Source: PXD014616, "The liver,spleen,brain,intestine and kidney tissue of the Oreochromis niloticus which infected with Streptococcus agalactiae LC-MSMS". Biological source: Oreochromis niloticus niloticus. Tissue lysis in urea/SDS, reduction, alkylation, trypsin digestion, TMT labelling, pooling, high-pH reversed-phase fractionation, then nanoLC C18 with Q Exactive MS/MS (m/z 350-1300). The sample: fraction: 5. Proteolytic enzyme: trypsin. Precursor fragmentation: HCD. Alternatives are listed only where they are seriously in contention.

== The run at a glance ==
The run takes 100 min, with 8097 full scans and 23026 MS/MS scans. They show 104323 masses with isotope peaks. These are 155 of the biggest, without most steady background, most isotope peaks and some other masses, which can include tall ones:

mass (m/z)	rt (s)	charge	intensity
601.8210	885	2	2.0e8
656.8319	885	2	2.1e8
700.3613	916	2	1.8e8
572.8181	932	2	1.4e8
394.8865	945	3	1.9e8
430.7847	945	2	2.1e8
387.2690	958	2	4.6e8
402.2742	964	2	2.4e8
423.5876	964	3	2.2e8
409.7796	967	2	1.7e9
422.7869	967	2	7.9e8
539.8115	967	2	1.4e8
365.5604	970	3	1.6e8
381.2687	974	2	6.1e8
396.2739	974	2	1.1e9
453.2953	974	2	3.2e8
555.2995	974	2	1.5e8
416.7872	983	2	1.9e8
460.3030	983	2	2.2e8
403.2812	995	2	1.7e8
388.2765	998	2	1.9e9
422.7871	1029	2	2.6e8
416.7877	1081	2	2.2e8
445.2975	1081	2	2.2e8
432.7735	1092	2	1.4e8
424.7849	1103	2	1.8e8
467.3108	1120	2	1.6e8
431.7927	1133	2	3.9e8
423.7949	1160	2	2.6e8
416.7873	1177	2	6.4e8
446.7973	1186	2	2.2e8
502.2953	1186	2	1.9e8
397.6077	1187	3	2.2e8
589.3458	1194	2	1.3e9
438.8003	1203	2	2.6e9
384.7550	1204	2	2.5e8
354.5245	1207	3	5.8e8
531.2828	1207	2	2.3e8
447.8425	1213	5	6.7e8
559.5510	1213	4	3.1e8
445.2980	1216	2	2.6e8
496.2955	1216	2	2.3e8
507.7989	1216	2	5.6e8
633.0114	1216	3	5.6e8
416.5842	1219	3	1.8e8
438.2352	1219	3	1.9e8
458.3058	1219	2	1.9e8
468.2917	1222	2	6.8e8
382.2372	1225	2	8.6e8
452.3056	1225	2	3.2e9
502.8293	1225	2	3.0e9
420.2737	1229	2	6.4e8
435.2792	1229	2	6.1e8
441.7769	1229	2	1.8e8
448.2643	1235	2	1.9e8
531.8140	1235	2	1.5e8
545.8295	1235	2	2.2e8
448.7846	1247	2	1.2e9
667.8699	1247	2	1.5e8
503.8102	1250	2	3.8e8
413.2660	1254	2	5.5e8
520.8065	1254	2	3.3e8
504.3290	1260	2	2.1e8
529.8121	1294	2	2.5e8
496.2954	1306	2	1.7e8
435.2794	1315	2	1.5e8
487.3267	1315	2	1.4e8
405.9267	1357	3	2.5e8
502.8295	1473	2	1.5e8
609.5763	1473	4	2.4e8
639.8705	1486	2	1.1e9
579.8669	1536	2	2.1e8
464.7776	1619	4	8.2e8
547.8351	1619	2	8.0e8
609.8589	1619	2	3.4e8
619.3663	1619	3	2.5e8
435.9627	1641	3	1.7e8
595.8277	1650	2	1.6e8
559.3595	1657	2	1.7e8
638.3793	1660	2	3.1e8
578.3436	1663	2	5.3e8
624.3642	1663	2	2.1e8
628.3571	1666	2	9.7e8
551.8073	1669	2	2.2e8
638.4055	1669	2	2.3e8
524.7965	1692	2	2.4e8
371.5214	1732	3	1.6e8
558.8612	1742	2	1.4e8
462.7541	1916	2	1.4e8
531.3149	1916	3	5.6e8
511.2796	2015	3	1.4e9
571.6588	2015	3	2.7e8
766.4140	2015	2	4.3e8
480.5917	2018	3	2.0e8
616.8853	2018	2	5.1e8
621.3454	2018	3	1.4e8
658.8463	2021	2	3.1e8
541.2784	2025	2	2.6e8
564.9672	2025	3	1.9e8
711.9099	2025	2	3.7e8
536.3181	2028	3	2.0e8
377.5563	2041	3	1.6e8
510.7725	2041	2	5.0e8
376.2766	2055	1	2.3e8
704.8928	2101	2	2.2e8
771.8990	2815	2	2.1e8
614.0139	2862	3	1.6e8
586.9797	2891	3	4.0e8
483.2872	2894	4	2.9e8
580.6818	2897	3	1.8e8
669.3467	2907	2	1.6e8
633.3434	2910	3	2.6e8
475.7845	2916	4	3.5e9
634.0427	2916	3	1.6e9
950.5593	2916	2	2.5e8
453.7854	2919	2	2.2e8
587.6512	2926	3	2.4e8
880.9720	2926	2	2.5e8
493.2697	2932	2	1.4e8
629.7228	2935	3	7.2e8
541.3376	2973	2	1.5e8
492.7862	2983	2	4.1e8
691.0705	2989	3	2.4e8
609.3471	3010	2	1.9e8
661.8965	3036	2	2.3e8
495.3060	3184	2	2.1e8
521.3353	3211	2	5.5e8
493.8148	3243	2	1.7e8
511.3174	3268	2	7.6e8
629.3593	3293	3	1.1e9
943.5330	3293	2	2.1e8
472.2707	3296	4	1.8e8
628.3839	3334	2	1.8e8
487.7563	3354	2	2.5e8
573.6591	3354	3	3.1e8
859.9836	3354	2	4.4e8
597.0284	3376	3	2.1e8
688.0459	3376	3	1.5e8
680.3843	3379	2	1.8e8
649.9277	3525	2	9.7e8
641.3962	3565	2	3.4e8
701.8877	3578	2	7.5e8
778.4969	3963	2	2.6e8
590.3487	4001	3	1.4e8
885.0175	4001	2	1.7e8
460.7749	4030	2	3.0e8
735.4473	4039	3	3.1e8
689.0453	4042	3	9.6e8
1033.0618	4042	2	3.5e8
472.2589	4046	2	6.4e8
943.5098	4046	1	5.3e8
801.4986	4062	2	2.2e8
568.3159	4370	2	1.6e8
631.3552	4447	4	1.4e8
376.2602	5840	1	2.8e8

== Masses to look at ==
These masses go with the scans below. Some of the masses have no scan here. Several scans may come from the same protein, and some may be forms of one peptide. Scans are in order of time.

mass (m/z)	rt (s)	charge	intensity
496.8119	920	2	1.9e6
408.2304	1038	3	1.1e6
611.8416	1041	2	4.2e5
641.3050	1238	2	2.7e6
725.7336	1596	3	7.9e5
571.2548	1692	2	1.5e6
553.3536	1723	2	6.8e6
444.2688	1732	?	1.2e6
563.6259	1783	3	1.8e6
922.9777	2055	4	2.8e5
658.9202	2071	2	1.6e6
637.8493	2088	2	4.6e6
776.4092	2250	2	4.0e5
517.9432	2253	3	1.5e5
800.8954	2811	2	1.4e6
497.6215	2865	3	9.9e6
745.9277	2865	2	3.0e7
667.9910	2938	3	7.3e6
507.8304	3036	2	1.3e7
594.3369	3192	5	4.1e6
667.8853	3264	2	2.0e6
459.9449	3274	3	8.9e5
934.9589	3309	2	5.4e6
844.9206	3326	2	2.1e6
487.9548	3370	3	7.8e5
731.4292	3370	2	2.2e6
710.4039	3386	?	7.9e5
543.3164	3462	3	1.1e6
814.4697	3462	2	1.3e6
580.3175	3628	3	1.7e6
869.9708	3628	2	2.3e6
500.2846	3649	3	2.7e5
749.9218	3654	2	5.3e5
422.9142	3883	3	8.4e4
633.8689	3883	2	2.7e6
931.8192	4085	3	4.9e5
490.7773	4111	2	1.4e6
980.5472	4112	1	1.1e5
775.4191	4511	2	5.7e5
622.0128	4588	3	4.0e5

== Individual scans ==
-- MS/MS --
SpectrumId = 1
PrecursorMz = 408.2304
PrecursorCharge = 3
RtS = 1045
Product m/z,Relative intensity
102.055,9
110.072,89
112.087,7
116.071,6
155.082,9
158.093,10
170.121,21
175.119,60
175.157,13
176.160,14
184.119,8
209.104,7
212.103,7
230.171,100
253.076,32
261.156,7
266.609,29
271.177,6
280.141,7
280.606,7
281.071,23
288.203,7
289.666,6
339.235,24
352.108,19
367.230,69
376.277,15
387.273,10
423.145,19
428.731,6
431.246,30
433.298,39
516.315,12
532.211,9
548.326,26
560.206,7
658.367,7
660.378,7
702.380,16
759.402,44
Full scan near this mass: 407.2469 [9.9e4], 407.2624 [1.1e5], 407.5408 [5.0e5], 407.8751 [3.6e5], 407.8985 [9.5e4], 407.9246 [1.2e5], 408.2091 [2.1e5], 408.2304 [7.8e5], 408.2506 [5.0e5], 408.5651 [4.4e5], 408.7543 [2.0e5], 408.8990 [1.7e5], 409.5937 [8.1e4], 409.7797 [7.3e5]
Potential peptides:
1) (tmt)-HPGGEEVLR: 99%
Annotated peaks:
  175.119 y1
  288.203 y2
  387.273 y3
  516.315 y4
  702.380 y6
  759.402 y7
  428.731 y8²⁺
  367.230 b1
  184.119 b1²⁺
  261.156 b3²⁺
  289.666 b4²⁺
  158.093 y1-NH3
  271.177 y2-NH3
  339.235 a1
  155.082 internal-PG
  212.103 internal-PGG
  102.055 immonium E
  110.072 immonium H
  112.087 immonium R-NH3
  230.171 whole tag

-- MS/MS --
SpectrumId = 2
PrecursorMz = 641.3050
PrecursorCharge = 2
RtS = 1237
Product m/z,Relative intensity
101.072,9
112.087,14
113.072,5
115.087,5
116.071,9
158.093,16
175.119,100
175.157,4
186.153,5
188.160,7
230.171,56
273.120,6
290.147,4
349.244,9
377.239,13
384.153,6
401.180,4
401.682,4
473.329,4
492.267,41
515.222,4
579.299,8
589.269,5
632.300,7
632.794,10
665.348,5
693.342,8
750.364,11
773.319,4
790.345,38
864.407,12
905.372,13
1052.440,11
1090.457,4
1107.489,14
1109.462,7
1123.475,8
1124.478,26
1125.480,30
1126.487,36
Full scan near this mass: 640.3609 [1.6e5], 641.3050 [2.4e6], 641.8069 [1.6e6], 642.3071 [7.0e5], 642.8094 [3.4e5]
Potential peptides:
1) (tmt)-FDSNGNQDR: 99%
Annotated peaks:
  175.119 y1
  290.147 y2
  589.269 y5
  790.345 y7
  905.372 y8
  377.239 b1
  492.267 b2
  579.299 b3
  693.342 b4
  750.364 b5
  864.407 b6
  1107.489 b8
  158.093 y1-NH3
  273.120 y2-NH3
  401.180 y3-NH3
  515.222 y4-NH3
  773.319 y7-NH3
  1090.457 b8-NH3
  349.244 a1
  665.348 a4
  632.300 precursor-H2O²⁺
  632.794 precursor-NH3²⁺
  101.072 immonium Q
  112.087 immonium R-NH3
  230.171 whole tag

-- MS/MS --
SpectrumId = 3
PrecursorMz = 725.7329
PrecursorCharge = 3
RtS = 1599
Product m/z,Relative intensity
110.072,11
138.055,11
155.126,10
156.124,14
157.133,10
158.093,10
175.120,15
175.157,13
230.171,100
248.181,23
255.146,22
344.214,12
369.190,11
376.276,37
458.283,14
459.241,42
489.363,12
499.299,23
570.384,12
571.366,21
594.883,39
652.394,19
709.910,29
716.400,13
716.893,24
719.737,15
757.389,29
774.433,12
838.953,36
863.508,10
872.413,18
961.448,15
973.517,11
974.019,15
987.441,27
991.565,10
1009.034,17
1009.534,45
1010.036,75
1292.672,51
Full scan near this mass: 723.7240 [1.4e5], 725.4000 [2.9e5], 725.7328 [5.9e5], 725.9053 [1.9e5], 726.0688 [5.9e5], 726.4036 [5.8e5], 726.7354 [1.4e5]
Potential peptides:
1) (tmt)-K(tmt)K(tmt)EDDDEEIGGPR: 99%
Annotated peaks:
  175.120 y1
  499.299 y5
  757.389 y7
  872.413 y8
  987.441 y9
  594.883 b4²⁺
  652.394 b5²⁺
  709.910 b6²⁺
  774.433 b7²⁺
  838.953 b8²⁺
  158.093 y1-NH3
  255.146 y2-NH3
  369.190 y4-NH3
  719.737 precursor-H2O³⁺
  230.171 whole tag

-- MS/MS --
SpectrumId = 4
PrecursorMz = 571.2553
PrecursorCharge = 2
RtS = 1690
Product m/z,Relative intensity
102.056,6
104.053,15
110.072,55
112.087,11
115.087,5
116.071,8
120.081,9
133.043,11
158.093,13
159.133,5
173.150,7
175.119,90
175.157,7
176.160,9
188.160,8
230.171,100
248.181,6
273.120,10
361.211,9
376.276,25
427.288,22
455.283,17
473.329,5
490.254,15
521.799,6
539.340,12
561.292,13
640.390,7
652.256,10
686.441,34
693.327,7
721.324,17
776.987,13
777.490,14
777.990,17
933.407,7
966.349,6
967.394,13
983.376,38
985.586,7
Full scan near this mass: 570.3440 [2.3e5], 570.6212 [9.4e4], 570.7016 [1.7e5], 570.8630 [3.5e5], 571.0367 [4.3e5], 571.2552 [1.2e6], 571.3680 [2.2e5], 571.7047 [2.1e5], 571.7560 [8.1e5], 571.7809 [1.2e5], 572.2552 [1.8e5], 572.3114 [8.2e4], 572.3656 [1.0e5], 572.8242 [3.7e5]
Potential peptides:
1) (tmt)-MEAC(cam)MDR: 99%
Annotated peaks:
  175.119 y1
  652.256 y5
  361.211 b1
  490.254 b2
  561.292 b3
  721.324 b4
  967.394 b6
  158.093 y1-NH3
  273.120 y2-NH3
  693.327 a4
  102.056 immonium E
  104.053 immonium M
  112.087 immonium R-NH3
  133.043 immonium C(cam)
  230.171 whole tag

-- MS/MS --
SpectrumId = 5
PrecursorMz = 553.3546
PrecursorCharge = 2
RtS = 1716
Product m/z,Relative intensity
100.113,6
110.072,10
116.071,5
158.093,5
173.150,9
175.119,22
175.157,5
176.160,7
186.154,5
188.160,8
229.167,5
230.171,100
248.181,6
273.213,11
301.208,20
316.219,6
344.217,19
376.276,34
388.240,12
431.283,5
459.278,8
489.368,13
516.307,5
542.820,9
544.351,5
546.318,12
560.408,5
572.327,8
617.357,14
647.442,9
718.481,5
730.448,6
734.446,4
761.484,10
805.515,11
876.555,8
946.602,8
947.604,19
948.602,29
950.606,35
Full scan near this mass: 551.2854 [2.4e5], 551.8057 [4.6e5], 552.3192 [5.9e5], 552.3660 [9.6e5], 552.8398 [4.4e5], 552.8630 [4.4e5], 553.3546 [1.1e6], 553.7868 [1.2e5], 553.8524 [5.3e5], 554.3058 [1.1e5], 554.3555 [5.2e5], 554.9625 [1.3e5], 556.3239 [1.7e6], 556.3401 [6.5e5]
Potential peptides:
1) (tmt)-ASASALK(tmt): 99%
Annotated peaks:
  376.276 y1
  489.368 y2
  560.408 y3
  647.442 y4
  718.481 y5
  805.515 y6
  301.208 b1
  388.240 b2
  459.278 b3
  546.318 b4
  617.357 b5
  730.448 b6
  273.213 a1
  431.283 a3
  544.351 precursor-H2O²⁺

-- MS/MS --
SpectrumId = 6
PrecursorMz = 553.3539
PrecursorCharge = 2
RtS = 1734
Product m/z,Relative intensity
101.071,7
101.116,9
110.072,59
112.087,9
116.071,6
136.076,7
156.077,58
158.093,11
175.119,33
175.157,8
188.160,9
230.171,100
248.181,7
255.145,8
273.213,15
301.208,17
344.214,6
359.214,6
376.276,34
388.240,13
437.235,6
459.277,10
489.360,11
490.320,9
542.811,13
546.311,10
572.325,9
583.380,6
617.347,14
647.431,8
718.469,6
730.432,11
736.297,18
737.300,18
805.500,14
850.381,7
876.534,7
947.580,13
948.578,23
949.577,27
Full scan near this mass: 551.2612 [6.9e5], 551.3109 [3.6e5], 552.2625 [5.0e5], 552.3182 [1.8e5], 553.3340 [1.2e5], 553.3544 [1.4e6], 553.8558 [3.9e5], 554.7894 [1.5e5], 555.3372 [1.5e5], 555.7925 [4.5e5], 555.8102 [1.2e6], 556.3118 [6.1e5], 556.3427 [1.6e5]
The same precursor as scan 5 and at about the same time. The peaks in common include scan 5's b4, b5, b6, y1, y2, y4, y5 and y6.
Potential peptides:
1) (tmt)-ASASALK(tmt): 99%
Annotated peaks:
  376.276 y1
  489.360 y2
  647.431 y4
  718.469 y5
  805.500 y6
  301.208 b1
  388.240 b2
  459.277 b3
  546.311 b4
  617.347 b5
  730.432 b6
  273.213 a1
  230.171 whole tag

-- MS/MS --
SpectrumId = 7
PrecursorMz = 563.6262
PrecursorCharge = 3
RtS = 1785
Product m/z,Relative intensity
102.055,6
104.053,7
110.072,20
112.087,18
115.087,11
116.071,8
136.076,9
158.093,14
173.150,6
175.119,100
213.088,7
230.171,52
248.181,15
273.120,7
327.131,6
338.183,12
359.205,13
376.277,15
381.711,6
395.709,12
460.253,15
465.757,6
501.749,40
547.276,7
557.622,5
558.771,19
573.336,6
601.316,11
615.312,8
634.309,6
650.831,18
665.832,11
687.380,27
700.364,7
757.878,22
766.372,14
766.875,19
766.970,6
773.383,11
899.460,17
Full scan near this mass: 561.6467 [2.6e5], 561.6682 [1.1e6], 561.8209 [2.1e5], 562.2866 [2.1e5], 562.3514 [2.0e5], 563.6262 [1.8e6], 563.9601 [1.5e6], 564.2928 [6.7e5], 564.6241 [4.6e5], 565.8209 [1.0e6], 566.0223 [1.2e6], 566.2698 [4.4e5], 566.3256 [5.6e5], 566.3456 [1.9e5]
Potential peptides:
1) (tmt)-EMGSRPDNIAVDR: 99%
Annotated peaks:
  175.119 y1
  460.253 y4
  573.336 y5
  687.380 y6
  899.460 y8
  665.832 y12²⁺
  547.276 b3
  634.309 b4
  395.709 b5²⁺
  501.749 b7²⁺
  558.771 b8²⁺
  615.312 b9²⁺
  650.831 b10²⁺
  700.364 b11²⁺
  757.878 b12²⁺
  158.093 y1-NH3
  273.120 y2-NH3
  773.383 b5-NH3
  557.622 precursor-H2O³⁺
  213.088 internal-PD
  327.131 internal-PDN
  102.055 immonium E
  104.053 immonium M
  112.087 immonium R-NH3
  230.171 whole tag

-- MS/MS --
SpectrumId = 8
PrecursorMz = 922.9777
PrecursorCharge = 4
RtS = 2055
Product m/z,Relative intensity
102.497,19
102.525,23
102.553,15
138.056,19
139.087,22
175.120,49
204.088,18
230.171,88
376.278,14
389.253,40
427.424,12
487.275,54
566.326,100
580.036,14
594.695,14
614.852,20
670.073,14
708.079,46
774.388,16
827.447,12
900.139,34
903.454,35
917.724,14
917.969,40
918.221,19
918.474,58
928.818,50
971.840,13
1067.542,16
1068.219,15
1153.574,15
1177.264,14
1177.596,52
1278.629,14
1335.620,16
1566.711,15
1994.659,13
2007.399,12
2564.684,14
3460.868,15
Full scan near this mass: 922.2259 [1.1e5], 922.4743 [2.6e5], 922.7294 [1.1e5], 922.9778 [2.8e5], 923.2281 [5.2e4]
Potential peptides:
1) (tmt)-AADTGEK(tmt)PPVK(tmt)PQDNDESESPSQSDTIR isolated at M+3: 60%
2) (tmt)-AADTGEK(tmt)PPVK(tmt)PQDN(deam)DESESPSQSDTIR isolated at M+2: 20%
3) (tmt)-AADTGEK(tmt)PPVK(tmt)PQ(deam)DNDESESPSQSDTIR isolated at M+2: 5%
Annotated peaks (top candidate):
  175.120 y1
  389.253 y3
  903.454 y8
  1335.620 y12
  487.275 b3
  774.388 b6
  566.326 b7²⁺
  614.852 b8²⁺
  594.695 b11³⁺
  708.079 b14³⁺
  827.447 b17³⁺
  917.724 precursor-H2O⁴⁺
  917.969 precursor-NH3⁴⁺
  230.171 whole tag
  918.221 precursor-NH3⁴⁺ isotope
  918.474 precursor-NH3⁴⁺ 2nd isotope

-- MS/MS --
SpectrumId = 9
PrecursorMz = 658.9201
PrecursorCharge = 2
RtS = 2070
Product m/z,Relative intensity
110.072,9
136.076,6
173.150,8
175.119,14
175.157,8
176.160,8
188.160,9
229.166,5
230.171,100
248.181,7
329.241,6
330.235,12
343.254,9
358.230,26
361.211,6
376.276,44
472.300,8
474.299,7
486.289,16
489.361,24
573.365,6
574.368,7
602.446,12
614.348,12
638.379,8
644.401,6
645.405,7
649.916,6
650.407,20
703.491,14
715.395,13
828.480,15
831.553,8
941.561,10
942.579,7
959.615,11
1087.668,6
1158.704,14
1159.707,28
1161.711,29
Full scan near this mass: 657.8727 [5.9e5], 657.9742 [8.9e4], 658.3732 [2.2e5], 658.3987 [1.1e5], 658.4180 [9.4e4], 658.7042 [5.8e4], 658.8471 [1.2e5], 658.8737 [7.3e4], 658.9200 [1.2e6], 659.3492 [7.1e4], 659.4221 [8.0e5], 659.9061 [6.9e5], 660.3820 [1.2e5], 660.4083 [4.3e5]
Potential peptides:
1) (tmt)-QQQTILK(tmt): 99%
Annotated peaks:
  376.276 y1
  489.361 y2
  602.446 y3
  703.491 y4
  831.553 y5
  959.615 y6
  358.230 b1
  486.289 b2
  614.348 b3
  715.395 b4
  828.480 b5
  941.561 b6
  942.579 y6-NH3
  330.235 a1
  649.916 precursor-H2O²⁺
  650.407 precursor-NH3²⁺
  230.171 whole tag

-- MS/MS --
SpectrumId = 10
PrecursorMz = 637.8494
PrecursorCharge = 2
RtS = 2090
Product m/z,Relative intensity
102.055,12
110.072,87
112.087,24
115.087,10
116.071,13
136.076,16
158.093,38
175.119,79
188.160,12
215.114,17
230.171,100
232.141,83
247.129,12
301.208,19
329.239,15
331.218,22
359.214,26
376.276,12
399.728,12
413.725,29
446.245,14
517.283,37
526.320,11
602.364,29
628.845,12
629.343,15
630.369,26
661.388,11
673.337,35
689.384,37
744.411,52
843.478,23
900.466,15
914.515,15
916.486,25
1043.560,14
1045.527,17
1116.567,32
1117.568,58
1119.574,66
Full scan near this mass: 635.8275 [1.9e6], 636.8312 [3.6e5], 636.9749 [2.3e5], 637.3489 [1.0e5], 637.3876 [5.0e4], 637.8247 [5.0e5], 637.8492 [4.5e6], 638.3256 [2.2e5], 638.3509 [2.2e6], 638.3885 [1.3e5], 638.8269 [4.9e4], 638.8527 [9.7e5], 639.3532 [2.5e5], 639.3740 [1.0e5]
Potential peptides:
1) (tmt)-ESAINVAEGR: 99%
Annotated peaks:
  175.119 y1
  232.141 y2
  916.486 y9
  359.214 b1
  446.245 b2
  517.283 b3
  630.369 b4
  744.411 b5
  843.478 b6
  914.515 b7
  1043.560 b8
  158.093 y1-NH3
  215.114 y2-NH3
  331.218 a1
  628.845 precursor-H2O²⁺
  629.343 precursor-NH3²⁺
  102.055 immonium E
  112.087 immonium R-NH3
  230.171 whole tag

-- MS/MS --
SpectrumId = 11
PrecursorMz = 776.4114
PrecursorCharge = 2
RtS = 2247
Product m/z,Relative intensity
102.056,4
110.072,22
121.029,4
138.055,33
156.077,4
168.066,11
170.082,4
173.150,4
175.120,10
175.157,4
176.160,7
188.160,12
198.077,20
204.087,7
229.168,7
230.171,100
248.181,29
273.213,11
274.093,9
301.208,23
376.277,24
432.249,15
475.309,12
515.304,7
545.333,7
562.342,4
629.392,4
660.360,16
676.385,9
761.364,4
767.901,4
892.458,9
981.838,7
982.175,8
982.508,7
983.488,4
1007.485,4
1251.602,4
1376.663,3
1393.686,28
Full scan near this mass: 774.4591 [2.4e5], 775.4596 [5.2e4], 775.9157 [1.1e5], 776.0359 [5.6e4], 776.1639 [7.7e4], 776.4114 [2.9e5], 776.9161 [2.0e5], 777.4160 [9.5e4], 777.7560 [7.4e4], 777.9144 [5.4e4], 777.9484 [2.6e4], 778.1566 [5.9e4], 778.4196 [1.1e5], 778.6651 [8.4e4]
Potential peptides:
1) (tmt)-AMIDSENGEK(tmt): 99%
Annotated peaks:
  376.277 y1
  562.342 y3
  676.385 y4
  892.458 y6
  1007.485 y7
  1251.602 y9
  301.208 b1
  432.249 b2
  545.333 b3
  660.360 b4
  273.213 a1
  767.901 precursor-NH3²⁺
  102.056 immonium E
  230.171 whole tag

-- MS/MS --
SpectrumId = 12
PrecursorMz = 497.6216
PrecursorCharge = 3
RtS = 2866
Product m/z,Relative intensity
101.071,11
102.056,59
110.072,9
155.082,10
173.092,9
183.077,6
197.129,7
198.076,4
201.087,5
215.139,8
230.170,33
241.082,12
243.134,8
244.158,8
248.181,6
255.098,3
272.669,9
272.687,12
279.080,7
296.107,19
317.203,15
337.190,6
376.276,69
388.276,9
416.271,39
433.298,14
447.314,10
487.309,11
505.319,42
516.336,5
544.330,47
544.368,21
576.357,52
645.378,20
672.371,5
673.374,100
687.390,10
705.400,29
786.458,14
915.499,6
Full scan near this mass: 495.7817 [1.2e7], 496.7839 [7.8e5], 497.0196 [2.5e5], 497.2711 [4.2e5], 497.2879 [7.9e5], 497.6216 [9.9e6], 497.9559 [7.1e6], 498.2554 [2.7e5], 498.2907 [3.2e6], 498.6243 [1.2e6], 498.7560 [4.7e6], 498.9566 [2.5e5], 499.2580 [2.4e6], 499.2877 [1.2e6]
Potential peptides:
1) (tmt)-SVQELEAEK(tmt): 99%
Annotated peaks:
  376.276 y1
  505.319 y2
  576.357 y3
  705.400 y4
  317.203 b1
  416.271 b2
  544.330 b3
  673.374 b4
  786.458 b5
  915.499 b6
  487.309 y2-H2O
  244.158 y2-H2O²⁺
  687.390 y4-H2O
  388.276 a2
  516.336 a3
  645.378 a4
  173.092 internal-EA-CO
  183.077 internal-EA-H2O
  201.087 internal-EA
  215.139 internal-EL-CO
  243.134 internal-EL
  101.071 immonium Q
  102.056 immonium E
  230.170 whole tag

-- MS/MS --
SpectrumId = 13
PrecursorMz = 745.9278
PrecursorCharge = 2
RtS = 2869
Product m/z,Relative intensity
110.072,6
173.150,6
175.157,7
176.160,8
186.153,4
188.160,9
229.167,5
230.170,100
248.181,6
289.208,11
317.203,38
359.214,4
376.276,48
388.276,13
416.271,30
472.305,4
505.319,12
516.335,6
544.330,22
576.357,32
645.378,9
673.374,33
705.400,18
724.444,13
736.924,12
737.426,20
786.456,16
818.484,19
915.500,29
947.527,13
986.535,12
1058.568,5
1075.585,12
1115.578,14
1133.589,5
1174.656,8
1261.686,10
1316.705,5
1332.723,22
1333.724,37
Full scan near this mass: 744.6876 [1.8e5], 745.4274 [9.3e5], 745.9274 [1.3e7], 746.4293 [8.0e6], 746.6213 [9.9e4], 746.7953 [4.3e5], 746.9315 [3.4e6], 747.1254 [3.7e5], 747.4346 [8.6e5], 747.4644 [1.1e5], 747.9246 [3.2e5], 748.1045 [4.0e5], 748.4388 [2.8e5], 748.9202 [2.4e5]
Same neutral mass as scan 12, at another charge and at about the same time. Shared peaks include scan 12's b3, b4, b5, b6, y1, y2, y3 and y4.
Potential peptides:
1) (tmt)-SVQELEAEK(tmt): 99%
Annotated peaks:
  376.276 y1
  505.319 y2
  576.357 y3
  705.400 y4
  818.484 y5
  947.527 y6
  1075.585 y7
  1174.656 y8
  317.203 b1
  416.271 b2
  544.330 b3
  673.374 b4
  786.456 b5
  915.500 b6
  986.535 b7
  1115.578 b8
  1058.568 y7-NH3
  289.208 a1
  388.276 a2
  516.335 a3
  645.378 a4
  736.924 precursor-H2O²⁺
  230.170 whole tag
  737.426 precursor-H2O²⁺ isotope

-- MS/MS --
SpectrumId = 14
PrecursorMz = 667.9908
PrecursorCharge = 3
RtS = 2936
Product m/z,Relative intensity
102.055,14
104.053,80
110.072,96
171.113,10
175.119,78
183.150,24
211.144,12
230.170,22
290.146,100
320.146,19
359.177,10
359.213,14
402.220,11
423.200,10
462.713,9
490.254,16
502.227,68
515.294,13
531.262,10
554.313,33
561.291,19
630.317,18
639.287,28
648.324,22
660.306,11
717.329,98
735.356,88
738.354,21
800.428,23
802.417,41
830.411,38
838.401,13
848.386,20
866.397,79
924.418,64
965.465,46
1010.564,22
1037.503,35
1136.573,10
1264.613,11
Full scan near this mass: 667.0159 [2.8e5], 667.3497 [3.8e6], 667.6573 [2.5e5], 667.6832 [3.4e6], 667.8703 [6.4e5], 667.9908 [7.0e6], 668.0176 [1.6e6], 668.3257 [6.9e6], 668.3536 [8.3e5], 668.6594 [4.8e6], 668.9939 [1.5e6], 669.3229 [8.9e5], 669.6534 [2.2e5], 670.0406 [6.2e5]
Potential peptides:
1) (tmt)-EMASSMVIGEVHPDDR: 99%
Annotated peaks:
  175.119 y1
  290.146 y2
  502.227 y4
  639.287 y5
  320.146 y5²⁺
  738.354 y6
  924.418 y8
  462.713 y8²⁺
  1037.503 y9
  1136.573 y10
  359.213 b1
  490.254 b2
  561.291 b3
  648.324 b4
  735.356 b5
  866.397 b6
  965.465 b7
  1264.613 b10
  630.317 b4-H2O
  848.386 b6-H2O
  838.401 a6
  171.113 internal-IG
  423.200 internal-GEVH
  102.055 immonium E
  104.053 immonium M
  110.072 immonium H
  230.170 whole tag

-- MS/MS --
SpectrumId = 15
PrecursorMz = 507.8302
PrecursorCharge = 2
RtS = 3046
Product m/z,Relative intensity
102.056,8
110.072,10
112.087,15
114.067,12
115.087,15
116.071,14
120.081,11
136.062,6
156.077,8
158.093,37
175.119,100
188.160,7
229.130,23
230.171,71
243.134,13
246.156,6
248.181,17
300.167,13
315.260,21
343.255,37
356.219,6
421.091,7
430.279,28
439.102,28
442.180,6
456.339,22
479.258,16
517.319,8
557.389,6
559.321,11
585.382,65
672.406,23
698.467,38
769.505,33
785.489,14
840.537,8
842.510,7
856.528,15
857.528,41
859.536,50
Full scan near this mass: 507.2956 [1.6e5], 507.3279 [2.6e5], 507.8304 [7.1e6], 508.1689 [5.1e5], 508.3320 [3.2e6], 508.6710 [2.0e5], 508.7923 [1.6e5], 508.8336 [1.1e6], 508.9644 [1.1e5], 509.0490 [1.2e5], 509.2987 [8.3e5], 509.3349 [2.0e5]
Potential peptides:
1) (tmt)-LIEIAAR: 99%
Annotated peaks:
  175.119 y1
  246.156 y2
  430.279 y4
  559.321 y5
  672.406 y6
  343.255 b1
  456.339 b2
  585.382 b3
  698.467 b4
  769.505 b5
  840.537 b6
  158.093 y1-NH3
  229.130 y2-NH3
  300.167 y3-NH3
  315.260 a1
  557.389 a3
  243.134 internal-IE
  356.219 internal-IEI
  102.056 immonium E
  112.087 immonium R-NH3
  230.171 whole tag

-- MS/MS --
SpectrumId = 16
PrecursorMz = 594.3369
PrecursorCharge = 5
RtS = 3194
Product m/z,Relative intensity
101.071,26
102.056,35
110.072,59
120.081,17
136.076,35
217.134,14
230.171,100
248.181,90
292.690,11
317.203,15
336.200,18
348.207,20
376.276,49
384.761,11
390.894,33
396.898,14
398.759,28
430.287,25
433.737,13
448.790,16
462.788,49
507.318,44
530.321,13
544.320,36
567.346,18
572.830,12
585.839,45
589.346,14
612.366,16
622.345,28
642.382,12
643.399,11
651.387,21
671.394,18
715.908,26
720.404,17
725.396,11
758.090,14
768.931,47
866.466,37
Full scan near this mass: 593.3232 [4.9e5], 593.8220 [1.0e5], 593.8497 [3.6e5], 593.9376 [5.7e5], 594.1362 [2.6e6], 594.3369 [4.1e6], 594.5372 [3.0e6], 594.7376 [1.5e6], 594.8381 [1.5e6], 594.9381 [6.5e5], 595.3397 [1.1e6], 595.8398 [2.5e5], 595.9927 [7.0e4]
Potential peptides: not identified

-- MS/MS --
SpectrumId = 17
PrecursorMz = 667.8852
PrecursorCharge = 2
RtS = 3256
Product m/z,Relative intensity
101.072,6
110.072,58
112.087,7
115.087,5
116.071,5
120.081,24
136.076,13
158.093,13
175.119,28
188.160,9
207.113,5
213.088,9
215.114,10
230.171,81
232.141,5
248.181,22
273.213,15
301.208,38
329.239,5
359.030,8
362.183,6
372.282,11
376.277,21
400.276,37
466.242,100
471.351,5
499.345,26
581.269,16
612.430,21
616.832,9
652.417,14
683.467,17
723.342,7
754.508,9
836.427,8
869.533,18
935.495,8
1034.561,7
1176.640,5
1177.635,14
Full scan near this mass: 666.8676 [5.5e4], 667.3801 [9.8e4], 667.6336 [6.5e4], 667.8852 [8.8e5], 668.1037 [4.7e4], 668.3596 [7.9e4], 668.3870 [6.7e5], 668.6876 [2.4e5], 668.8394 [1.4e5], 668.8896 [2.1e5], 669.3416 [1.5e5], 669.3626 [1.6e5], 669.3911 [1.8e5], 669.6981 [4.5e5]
Potential peptides:
1) (tmt)-AVVLAAN(deam)SFGR: 99%
Annotated peaks:
  175.119 y1
  232.141 y2
  466.242 y4
  581.269 y5
  723.342 y7
  836.427 y8
  935.495 y9
  1034.561 y10
  301.208 b1
  400.276 b2
  499.345 b3
  612.430 b4
  683.467 b5
  754.508 b6
  869.533 b7
  158.093 y1-NH3
  215.114 y2-NH3
  362.183 y3-NH3
  273.213 a1
  372.282 a2
  471.351 a3
  112.087 immonium R-NH3
  120.081 immonium F
  230.171 whole tag

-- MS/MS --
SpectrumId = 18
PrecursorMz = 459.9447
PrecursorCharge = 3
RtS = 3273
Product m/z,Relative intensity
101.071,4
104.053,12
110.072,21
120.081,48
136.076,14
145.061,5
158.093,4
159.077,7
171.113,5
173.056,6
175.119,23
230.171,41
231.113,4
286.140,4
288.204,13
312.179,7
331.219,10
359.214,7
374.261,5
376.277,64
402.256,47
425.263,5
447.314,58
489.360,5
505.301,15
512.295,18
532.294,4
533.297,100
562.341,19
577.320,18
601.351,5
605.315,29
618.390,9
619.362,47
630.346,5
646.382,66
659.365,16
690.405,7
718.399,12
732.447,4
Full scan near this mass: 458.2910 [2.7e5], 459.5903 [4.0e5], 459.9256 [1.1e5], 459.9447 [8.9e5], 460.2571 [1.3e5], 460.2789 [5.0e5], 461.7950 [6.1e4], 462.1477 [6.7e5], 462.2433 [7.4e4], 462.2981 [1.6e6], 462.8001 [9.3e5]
Potential peptides:
1) (tmt)-TAMLLGDAK(tmt): 99%
Annotated peaks:
  376.277 y1
  447.314 y2
  562.341 y3
  619.362 y4
  732.447 y5
  331.219 b1
  402.256 b2
  533.297 b3
  646.382 b4
  601.351 y4-H2O
  374.261 a2
  505.301 a3
  618.390 a4
  145.061 internal-GD-CO
  171.113 internal-LG
  173.056 internal-GD
  286.140 internal-LGD
  104.053 immonium M
  230.171 whole tag

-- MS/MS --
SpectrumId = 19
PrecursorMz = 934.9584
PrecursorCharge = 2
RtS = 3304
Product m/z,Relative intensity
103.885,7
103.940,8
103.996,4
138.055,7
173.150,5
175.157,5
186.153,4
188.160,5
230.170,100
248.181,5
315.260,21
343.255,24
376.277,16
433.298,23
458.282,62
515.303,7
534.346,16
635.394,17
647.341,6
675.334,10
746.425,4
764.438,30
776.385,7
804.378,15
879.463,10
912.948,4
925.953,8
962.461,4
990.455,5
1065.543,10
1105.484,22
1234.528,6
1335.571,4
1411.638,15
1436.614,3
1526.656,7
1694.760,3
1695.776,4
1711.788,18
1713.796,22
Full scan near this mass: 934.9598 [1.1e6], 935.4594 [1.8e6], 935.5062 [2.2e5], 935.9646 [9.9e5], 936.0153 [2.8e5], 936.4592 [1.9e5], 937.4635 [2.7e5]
Potential peptides:
1) (tmt)-IDGC(cam)EWDETTGK(tmt): 99%
Annotated peaks:
  376.277 y1
  433.298 y2
  534.346 y3
  635.394 y4
  764.438 y5
  879.463 y6
  1065.543 y7
  1411.638 y10
  1526.656 y11
  343.255 b1
  458.282 b2
  515.303 b3
  675.334 b4
  804.378 b5
  990.455 b6
  1105.484 b7
  1234.528 b8
  1335.571 b9
  1436.614 b10
  746.425 y5-H2O
  315.260 a1
  647.341 a4
  776.385 a5
  962.461 a6
  925.953 precursor-H2O²⁺
  230.170 whole tag

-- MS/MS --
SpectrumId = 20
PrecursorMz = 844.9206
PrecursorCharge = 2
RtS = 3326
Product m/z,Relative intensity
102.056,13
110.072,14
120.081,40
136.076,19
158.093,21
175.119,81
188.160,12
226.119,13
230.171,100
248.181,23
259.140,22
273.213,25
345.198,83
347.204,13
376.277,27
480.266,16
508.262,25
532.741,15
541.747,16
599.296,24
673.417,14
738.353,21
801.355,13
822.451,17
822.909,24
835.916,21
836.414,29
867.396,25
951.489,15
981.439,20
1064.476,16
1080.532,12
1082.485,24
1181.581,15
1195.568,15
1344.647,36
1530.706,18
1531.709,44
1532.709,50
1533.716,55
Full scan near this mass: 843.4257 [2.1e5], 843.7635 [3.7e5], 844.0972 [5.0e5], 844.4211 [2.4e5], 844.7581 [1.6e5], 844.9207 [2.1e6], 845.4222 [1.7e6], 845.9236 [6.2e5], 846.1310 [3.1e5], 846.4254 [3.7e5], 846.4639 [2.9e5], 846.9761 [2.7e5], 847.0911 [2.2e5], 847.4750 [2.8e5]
Potential peptides:
1) (tmt)-DYTEENTIFATR: 99%
Annotated peaks:
  175.119 y1
  347.204 y3
  822.451 y7
  951.489 y8
  1080.532 y9
  1181.581 y10
  1344.647 y11
  345.198 b1
  508.262 b2
  738.353 b4
  867.396 b5
  981.439 b6
  1082.485 b7
  1195.568 b8
  158.093 y1-NH3
  259.140 y2-NH3
  1064.476 b7-H2O
  480.266 a2
  835.916 precursor-H2O²⁺
  836.414 precursor-NH3²⁺
  102.056 immonium E
  120.081 immonium F
  136.076 immonium Y
  230.171 whole tag

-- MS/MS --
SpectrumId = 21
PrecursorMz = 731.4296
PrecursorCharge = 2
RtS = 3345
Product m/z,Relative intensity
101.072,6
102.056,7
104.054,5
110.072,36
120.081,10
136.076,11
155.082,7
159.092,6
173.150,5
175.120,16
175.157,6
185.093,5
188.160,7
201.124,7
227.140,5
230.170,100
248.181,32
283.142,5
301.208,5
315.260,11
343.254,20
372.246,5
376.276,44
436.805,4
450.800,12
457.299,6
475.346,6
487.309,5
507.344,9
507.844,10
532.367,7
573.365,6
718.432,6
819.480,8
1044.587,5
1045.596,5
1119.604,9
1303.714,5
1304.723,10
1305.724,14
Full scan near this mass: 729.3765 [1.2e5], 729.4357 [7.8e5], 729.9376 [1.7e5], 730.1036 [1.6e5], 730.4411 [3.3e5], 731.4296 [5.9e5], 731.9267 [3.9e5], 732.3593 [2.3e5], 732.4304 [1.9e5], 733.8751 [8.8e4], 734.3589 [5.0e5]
Potential peptides:
1) (tmt)-INWTGEGVK(tmt): 99%
Annotated peaks:
  376.276 y1
  475.346 y2
  532.367 y3
  718.432 y5
  819.480 y6
  1119.604 y8
  343.254 b1
  457.299 b2
  315.260 a1
  102.056 immonium E
  159.092 immonium W
  230.170 whole tag

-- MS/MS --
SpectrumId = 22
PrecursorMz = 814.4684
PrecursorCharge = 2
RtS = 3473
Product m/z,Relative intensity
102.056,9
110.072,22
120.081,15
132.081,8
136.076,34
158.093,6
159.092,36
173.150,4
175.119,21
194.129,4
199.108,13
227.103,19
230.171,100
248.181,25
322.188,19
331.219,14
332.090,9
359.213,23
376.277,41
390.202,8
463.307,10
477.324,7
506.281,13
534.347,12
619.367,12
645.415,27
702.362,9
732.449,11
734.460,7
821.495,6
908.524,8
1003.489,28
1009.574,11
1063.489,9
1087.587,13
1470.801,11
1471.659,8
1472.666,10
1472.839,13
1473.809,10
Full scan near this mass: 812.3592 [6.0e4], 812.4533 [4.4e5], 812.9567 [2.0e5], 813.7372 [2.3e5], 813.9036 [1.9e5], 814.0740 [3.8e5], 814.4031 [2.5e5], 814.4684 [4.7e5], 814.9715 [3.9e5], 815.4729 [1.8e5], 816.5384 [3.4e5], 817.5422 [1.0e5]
Potential peptides:
1) (tmt)-EFLTSSSLASK(tmt): 99%
Annotated peaks:
  376.277 y1
  463.307 y2
  534.347 y3
  734.460 y5
  821.495 y6
  908.524 y7
  1009.574 y8
  359.213 b1
  506.281 b2
  619.367 b3
  331.219 a1
  102.056 immonium E
  120.081 immonium F
  230.171 whole tag

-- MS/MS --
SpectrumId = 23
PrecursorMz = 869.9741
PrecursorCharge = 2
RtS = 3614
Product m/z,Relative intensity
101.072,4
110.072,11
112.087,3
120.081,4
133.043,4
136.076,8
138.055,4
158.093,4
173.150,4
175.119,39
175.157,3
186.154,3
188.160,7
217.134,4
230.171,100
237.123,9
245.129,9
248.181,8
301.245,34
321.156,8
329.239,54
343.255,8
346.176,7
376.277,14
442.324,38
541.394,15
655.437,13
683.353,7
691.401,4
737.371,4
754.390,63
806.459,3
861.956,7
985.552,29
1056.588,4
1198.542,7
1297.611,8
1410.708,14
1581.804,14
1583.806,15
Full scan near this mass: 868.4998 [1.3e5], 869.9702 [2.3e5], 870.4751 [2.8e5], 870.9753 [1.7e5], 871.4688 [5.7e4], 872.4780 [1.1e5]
Potential peptides:
1) (tmt)-VLVNSQDAPFTYR: 99%
Annotated peaks:
  175.119 y1
  683.353 y5
  754.390 y6
  1198.542 y10
  1297.611 y11
  1410.708 y12
  329.239 b1
  442.324 b2
  541.394 b3
  655.437 b4
  985.552 b7
  1056.588 b8
  158.093 y1-NH3
  321.156 y2-NH3
  737.371 y6-NH3
  301.245 a1
  217.134 internal-PF-CO
  245.129 internal-PF
  346.176 internal-PFT
  101.072 immonium Q
  112.087 immonium R-NH3
  120.081 immonium F
  136.076 immonium Y
  230.171 whole tag

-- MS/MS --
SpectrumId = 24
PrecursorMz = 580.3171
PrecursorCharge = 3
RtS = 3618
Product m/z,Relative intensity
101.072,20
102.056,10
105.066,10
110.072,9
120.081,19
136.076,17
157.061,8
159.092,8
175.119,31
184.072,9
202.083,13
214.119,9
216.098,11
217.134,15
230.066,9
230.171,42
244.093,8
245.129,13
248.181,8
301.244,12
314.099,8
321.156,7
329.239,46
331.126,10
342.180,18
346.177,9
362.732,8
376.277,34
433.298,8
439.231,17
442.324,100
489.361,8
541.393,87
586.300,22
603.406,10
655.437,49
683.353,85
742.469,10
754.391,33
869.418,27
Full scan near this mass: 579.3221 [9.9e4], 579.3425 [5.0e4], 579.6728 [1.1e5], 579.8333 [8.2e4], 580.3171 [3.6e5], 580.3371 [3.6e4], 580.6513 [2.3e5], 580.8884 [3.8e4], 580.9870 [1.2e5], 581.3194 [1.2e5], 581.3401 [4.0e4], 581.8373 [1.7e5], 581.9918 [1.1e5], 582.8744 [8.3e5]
Same neutral mass as scan 23, at another charge and at about the same time. The peaks in common include that scan's b1, b2, b3, b4, y1, y5 and y6.
Potential peptides:
1) (tmt)-VLVNSQDAPFTYR: 99%
Annotated peaks:
  175.119 y1
  439.231 y3
  586.300 y4
  683.353 y5
  342.180 y5²⁺
  754.391 y6
  869.418 y7
  329.239 b1
  442.324 b2
  541.393 b3
  655.437 b4
  742.469 b5
  321.156 y2-NH3
  301.244 a1
  184.072 internal-NS-H2O
  202.083 internal-NS
  214.119 internal-VN
  216.098 internal-SQ
  217.134 internal-PF-CO
  244.093 internal-QD
  245.129 internal-PF
  331.126 internal-SQD
  346.177 internal-PFT
  101.072 immonium Q
  120.081 immonium F
  136.076 immonium Y
  230.171 whole tag

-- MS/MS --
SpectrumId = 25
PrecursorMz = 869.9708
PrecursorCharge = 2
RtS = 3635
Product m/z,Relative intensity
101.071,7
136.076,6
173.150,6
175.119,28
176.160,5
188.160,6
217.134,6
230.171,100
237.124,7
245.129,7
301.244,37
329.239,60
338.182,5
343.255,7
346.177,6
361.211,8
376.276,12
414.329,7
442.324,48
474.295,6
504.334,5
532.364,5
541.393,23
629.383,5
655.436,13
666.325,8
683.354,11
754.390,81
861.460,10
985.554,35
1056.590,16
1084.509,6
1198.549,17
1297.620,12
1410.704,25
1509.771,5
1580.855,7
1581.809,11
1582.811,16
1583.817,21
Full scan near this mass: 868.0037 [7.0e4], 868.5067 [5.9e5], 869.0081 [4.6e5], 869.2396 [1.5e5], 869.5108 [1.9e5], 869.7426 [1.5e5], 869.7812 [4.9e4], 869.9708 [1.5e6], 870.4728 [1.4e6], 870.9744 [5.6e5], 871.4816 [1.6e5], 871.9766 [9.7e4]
Same neutral mass as scan 24, at another charge and at about the same time. The peaks in common include scan 24's b1, b2, b3, b4, y1, y5 and y6.
Potential peptides:
1) (tmt)-VLVNSQDAPFTYR: 99%
Annotated peaks:
  175.119 y1
  338.182 y2
  683.354 y5
  754.390 y6
  1084.509 y9
  1198.549 y10
  1297.620 y11
  1410.704 y12
  329.239 b1
  442.324 b2
  541.393 b3
  655.436 b4
  985.554 b7
  1056.590 b8
  666.325 y5-NH3
  301.244 a1
  414.329 a2
  861.460 precursor-NH3²⁺
  217.134 internal-PF-CO
  245.129 internal-PF
  346.177 internal-PFT
  101.071 immonium Q
  136.076 immonium Y
  230.171 whole tag

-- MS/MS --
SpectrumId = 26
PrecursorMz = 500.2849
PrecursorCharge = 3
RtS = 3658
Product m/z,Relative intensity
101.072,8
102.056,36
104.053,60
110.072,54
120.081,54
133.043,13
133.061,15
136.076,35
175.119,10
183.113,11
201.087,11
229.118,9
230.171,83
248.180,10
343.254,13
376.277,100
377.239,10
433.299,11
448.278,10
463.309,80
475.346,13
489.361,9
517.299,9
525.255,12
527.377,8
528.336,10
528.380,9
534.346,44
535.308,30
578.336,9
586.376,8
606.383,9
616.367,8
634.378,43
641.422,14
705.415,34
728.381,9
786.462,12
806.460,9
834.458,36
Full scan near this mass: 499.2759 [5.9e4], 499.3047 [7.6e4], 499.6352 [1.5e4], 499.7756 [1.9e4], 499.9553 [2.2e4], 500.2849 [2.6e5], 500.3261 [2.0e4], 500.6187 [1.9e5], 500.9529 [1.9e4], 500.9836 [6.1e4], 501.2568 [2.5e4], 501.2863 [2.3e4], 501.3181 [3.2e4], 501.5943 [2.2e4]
Potential peptides:
1) (tmt)-FASVAEMASK(tmt): 99%
Annotated peaks:
  376.277 y1
  463.309 y2
  534.346 y3
  377.239 b1
  448.278 b2
  535.308 b3
  634.378 b4
  705.415 b5
  834.458 b6
  517.299 b3-H2O
  616.367 b4-H2O
  606.383 a4
  806.460 a6
  201.087 internal-AE
  102.056 immonium E
  104.053 immonium M
  120.081 immonium F
  230.171 whole tag

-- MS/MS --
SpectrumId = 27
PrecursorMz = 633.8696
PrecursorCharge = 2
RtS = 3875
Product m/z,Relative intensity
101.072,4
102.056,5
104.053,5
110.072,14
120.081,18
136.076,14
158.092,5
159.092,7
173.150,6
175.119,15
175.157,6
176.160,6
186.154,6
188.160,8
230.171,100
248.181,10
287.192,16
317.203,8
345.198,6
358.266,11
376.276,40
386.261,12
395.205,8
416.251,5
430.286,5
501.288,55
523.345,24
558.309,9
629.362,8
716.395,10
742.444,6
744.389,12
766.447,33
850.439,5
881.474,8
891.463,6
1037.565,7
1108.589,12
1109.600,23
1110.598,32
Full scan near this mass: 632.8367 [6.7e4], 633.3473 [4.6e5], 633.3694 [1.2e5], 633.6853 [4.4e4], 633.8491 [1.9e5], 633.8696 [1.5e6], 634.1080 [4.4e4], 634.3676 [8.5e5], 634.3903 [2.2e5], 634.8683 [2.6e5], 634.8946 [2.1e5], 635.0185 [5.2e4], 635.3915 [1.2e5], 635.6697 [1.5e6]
Potential peptides:
1) (tmt)-GVDGWFK(tmt): 99%
Annotated peaks:
  376.276 y1
  523.345 y2
  766.447 y4
  881.474 y5
  287.192 b1
  386.261 b2
  501.288 b3
  558.309 b4
  744.389 b5
  891.463 b6
  358.266 a2
  716.395 a5
  120.081 immonium F
  159.092 immonium W
  230.171 whole tag

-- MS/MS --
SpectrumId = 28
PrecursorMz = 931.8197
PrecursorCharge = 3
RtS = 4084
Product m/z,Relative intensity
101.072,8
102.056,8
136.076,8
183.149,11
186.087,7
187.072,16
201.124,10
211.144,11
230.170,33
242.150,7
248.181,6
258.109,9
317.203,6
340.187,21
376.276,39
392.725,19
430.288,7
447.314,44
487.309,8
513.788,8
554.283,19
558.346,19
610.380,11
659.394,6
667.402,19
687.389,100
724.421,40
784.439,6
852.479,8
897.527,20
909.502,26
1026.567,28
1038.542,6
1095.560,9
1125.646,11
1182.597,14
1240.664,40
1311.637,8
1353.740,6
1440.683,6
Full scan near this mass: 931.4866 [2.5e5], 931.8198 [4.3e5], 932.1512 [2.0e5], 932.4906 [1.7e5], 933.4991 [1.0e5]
Potential peptides:
1) (tmt)-SLGAEPLEVDIQESGEGQGGYAK(tmt) isolated at M+1: 98%
Annotated peaks:
  376.276 y1
  447.314 y2
  610.380 y3
  667.402 y4
  724.421 y5
  852.479 y6
  909.502 y7
  1038.542 y8
  1095.560 y9
  1182.597 y10
  1311.637 y11
  317.203 b1
  430.288 b2
  487.309 b3
  558.346 b4
  687.389 b5
  784.439 b6
  897.527 b7
  1026.567 b8
  1125.646 b9
  1240.664 b10
  1353.740 b11
  659.394 a5
  183.149 internal-PL-CO
  186.087 internal-GQ
  187.072 internal-GE
  211.144 internal-PL
  242.150 internal-IQ
  258.109 internal-QE
  340.187 internal-EPL
  554.283 internal-PLEVD
  101.072 immonium Q
  102.056 immonium E
  136.076 immonium Y
  230.170 whole tag

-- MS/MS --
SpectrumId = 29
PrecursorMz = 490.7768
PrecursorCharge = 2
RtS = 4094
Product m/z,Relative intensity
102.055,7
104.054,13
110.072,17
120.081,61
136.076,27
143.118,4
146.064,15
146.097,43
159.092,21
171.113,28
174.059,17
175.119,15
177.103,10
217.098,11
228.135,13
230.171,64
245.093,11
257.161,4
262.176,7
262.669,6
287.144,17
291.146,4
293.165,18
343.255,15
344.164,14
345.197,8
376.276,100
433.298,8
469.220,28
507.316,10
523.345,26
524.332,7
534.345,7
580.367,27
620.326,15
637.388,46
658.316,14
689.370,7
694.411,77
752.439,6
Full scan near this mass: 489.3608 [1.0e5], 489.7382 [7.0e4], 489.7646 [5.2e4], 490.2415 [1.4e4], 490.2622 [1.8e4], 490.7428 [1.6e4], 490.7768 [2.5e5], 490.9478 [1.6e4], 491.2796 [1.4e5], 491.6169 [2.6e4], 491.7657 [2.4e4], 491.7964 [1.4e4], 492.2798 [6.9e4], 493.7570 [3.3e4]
Potential peptides:
1) (ac)-MLGGGFK(tmt): 99%
Annotated peaks:
  376.276 y1
  523.345 y2
  580.367 y3
  637.388 y4
  694.411 y5
  174.059 b1
  287.144 b2
  344.164 b3
  146.064 a1
  143.118 internal-LG-CO
  171.113 internal-LG
  228.135 internal-LGG
  104.054 immonium M
  120.081 immonium F
  230.171 whole tag

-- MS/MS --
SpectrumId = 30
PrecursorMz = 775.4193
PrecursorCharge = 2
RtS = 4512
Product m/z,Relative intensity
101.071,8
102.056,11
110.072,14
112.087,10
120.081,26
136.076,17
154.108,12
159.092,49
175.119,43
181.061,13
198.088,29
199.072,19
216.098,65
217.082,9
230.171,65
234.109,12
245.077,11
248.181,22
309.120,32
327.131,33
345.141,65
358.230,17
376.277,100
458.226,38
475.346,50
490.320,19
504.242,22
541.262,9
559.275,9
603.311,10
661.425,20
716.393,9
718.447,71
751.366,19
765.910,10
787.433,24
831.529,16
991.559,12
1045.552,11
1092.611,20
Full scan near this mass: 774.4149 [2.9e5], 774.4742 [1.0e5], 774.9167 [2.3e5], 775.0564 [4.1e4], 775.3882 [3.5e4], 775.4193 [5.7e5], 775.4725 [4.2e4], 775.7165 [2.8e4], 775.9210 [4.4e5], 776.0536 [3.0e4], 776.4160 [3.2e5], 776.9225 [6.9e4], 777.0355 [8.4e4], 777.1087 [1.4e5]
Potential peptides:
1) (ac)-SSQITC(cam)IGWVK(tmt): 99%
Annotated peaks:
  376.277 y1
  475.346 y2
  661.425 y3
  718.447 y4
  831.529 y5
  991.559 y6
  1092.611 y7
  217.082 b2
  345.141 b3
  458.226 b4
  559.275 b5
  199.072 b2-H2O
  327.131 b3-H2O
  541.262 b5-H2O
  102.056 a1
  198.088 internal-SQ-H2O
  216.098 internal-SQ
  101.071 immonium Q
  159.092 immonium W
  230.171 whole tag

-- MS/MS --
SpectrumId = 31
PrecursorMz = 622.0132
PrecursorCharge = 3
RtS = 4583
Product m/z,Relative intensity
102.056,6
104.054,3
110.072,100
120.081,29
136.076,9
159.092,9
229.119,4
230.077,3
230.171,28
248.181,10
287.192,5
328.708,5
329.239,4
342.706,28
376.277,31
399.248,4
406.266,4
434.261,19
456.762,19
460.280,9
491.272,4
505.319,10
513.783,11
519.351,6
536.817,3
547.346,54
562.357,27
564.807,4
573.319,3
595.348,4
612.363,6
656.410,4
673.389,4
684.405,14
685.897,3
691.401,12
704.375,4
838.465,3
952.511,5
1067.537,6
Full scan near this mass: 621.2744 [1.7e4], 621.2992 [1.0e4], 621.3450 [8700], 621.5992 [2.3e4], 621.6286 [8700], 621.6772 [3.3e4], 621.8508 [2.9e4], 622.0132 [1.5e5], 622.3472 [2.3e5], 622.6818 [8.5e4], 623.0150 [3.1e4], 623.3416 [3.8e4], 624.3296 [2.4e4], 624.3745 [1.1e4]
Potential peptides:
1) (tmt)-GFLHLDNFEWK(tmt): 99%
Annotated peaks:
  376.277 y1
  562.357 y2
  691.401 y3
  838.465 y4
  952.511 y5
  1067.537 y6
  287.192 b1
  434.261 b2
  547.346 b3
  684.405 b4
  342.706 b4²⁺
  399.248 b5²⁺
  456.762 b6²⁺
  513.783 b7²⁺
  673.389 y3-H2O
  406.266 a2
  519.351 a3
  656.410 a4
  229.119 internal-LD
  230.077 internal-DN
  102.056 immonium E
  110.072 immonium H
  120.081 immonium F
  159.092 immonium W
  230.171 whole tag

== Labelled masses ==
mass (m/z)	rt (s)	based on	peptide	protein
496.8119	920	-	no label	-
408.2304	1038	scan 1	(tmt)-HPGGEEVLR	CYB5A
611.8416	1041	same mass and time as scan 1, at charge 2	(tmt)-HPGGEEVLR	CYB5A
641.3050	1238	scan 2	(tmt)-FDSNGNQDR	PRKCB
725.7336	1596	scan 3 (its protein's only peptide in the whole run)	(tmt)-K(tmt)K(tmt)EDDDEEIGGPR	NAA15 (rests on one peptide)
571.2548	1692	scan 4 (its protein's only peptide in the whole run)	(tmt)-MEAC(cam)MDR	GNG4 (rests on one peptide)
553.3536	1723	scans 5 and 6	(tmt)-ASASALK(tmt)	gaa2
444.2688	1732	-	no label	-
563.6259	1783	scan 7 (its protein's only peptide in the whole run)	(tmt)-EMGSRPDNIAVDR	ACSL3 (rests on one peptide)
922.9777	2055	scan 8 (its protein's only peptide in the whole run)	(tmt)-AADTGEK(tmt)PPVK(tmt)PQDNDESESPSQSDTIR isolated at M+3 (uncertain)	VASP (rests on one peptide)
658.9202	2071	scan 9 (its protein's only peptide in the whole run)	(tmt)-QQQTILK(tmt)	PACS1 (rests on one peptide)
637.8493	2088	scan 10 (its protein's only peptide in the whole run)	(tmt)-ESAINVAEGR	STOML2 (rests on one peptide)
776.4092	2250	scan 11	(tmt)-AMIDSENGEK(tmt)	neff2
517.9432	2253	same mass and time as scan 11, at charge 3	(tmt)-AMIDSENGEK(tmt)	neff2
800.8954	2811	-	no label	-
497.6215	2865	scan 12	(tmt)-SVQELEAEK(tmt)	NNT
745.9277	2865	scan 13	(tmt)-SVQELEAEK(tmt)	NNT
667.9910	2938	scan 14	(tmt)-EMASSMVIGEVHPDDR	CYB5A
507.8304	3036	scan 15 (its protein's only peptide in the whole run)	(tmt)-LIEIAAR	HNRNPUL1 (rests on one peptide)
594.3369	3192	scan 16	no label	-
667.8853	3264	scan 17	(tmt)-AVVLAAN(deam)SFGR	NNT
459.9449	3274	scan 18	(tmt)-TAMLLGDAK(tmt)	NNT
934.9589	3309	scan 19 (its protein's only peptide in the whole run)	(tmt)-IDGC(cam)EWDETTGK(tmt)	Major histocompatibility complex class I-related gene protein (A0A669EU96) (rests on one peptide)
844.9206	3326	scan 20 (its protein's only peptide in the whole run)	(tmt)-DYTEENTIFATR	PBDC1 (rests on one peptide)
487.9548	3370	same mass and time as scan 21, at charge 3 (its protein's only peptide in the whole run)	(tmt)-INWTGEGVK(tmt)	DBNL (rests on one peptide)
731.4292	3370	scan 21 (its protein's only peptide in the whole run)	(tmt)-INWTGEGVK(tmt)	DBNL (rests on one peptide)
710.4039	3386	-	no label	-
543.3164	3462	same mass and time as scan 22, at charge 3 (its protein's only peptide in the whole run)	(tmt)-EFLTSSSLASK(tmt)	ARHGAP4 (rests on one peptide)
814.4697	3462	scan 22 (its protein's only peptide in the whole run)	(tmt)-EFLTSSSLASK(tmt)	ARHGAP4 (rests on one peptide)
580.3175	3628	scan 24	(tmt)-VLVNSQDAPFTYR	gaa2
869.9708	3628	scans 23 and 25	(tmt)-VLVNSQDAPFTYR	gaa2
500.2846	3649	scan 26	(tmt)-FASVAEMASK(tmt)	neff2
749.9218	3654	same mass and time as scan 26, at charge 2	(tmt)-FASVAEMASK(tmt)	neff2
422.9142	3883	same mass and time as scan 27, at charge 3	(tmt)-GVDGWFK(tmt)	PRKCB
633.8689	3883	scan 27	(tmt)-GVDGWFK(tmt)	PRKCB
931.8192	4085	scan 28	(tmt)-SLGAEPLEVDIQESGEGQGGYAK(tmt) isolated at M+1	NNT
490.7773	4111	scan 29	(ac)-MLGGGFK(tmt)	IST1
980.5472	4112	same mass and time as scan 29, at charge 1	(ac)-MLGGGFK(tmt)	IST1
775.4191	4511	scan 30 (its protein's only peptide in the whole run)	(ac)-SSQITC(cam)IGWVK(tmt)	PWP1 (rests on one peptide)
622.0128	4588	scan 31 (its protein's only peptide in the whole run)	(tmt)-GFLHLDNFEWK(tmt)	Uncharacterized protein (I3K3W7) (rests on one peptide)

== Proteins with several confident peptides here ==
- Scans 1 and 14: 2 peptides of Cytochrome b5 (CYB5A, I3K6U1). These scans cover residues 46-54 and 76-91 of its 135 residues.
- Scans 2 and 27: 2 peptides of Protein kinase C (PRKCB, A0A669D1G9). These scans cover residues 272-278 and 329-337 of its 680 residues.
- Scans 5, 6, 23, 24 and 25: 2 peptides of Alpha glucosidase 2 (gaa2, I3J7K9). These scans cover residues 620-626 and 937-949 of its 976 residues.
- Scans 11 and 26: 2 peptides of Neuronal intermediate filament family member 2 (neff2, I3K2U9). These scans cover residues 136-145 and 272-281 of its 400 residues.
- Scans 12, 13, 17, 18 and 28: 4 peptides of NAD(P) transhydrogenase, mitochondrial (NNT, I3J6X7). These scans cover residues 204-214, 269-291, 455-463 and 1063-1071 of its 1085 residues.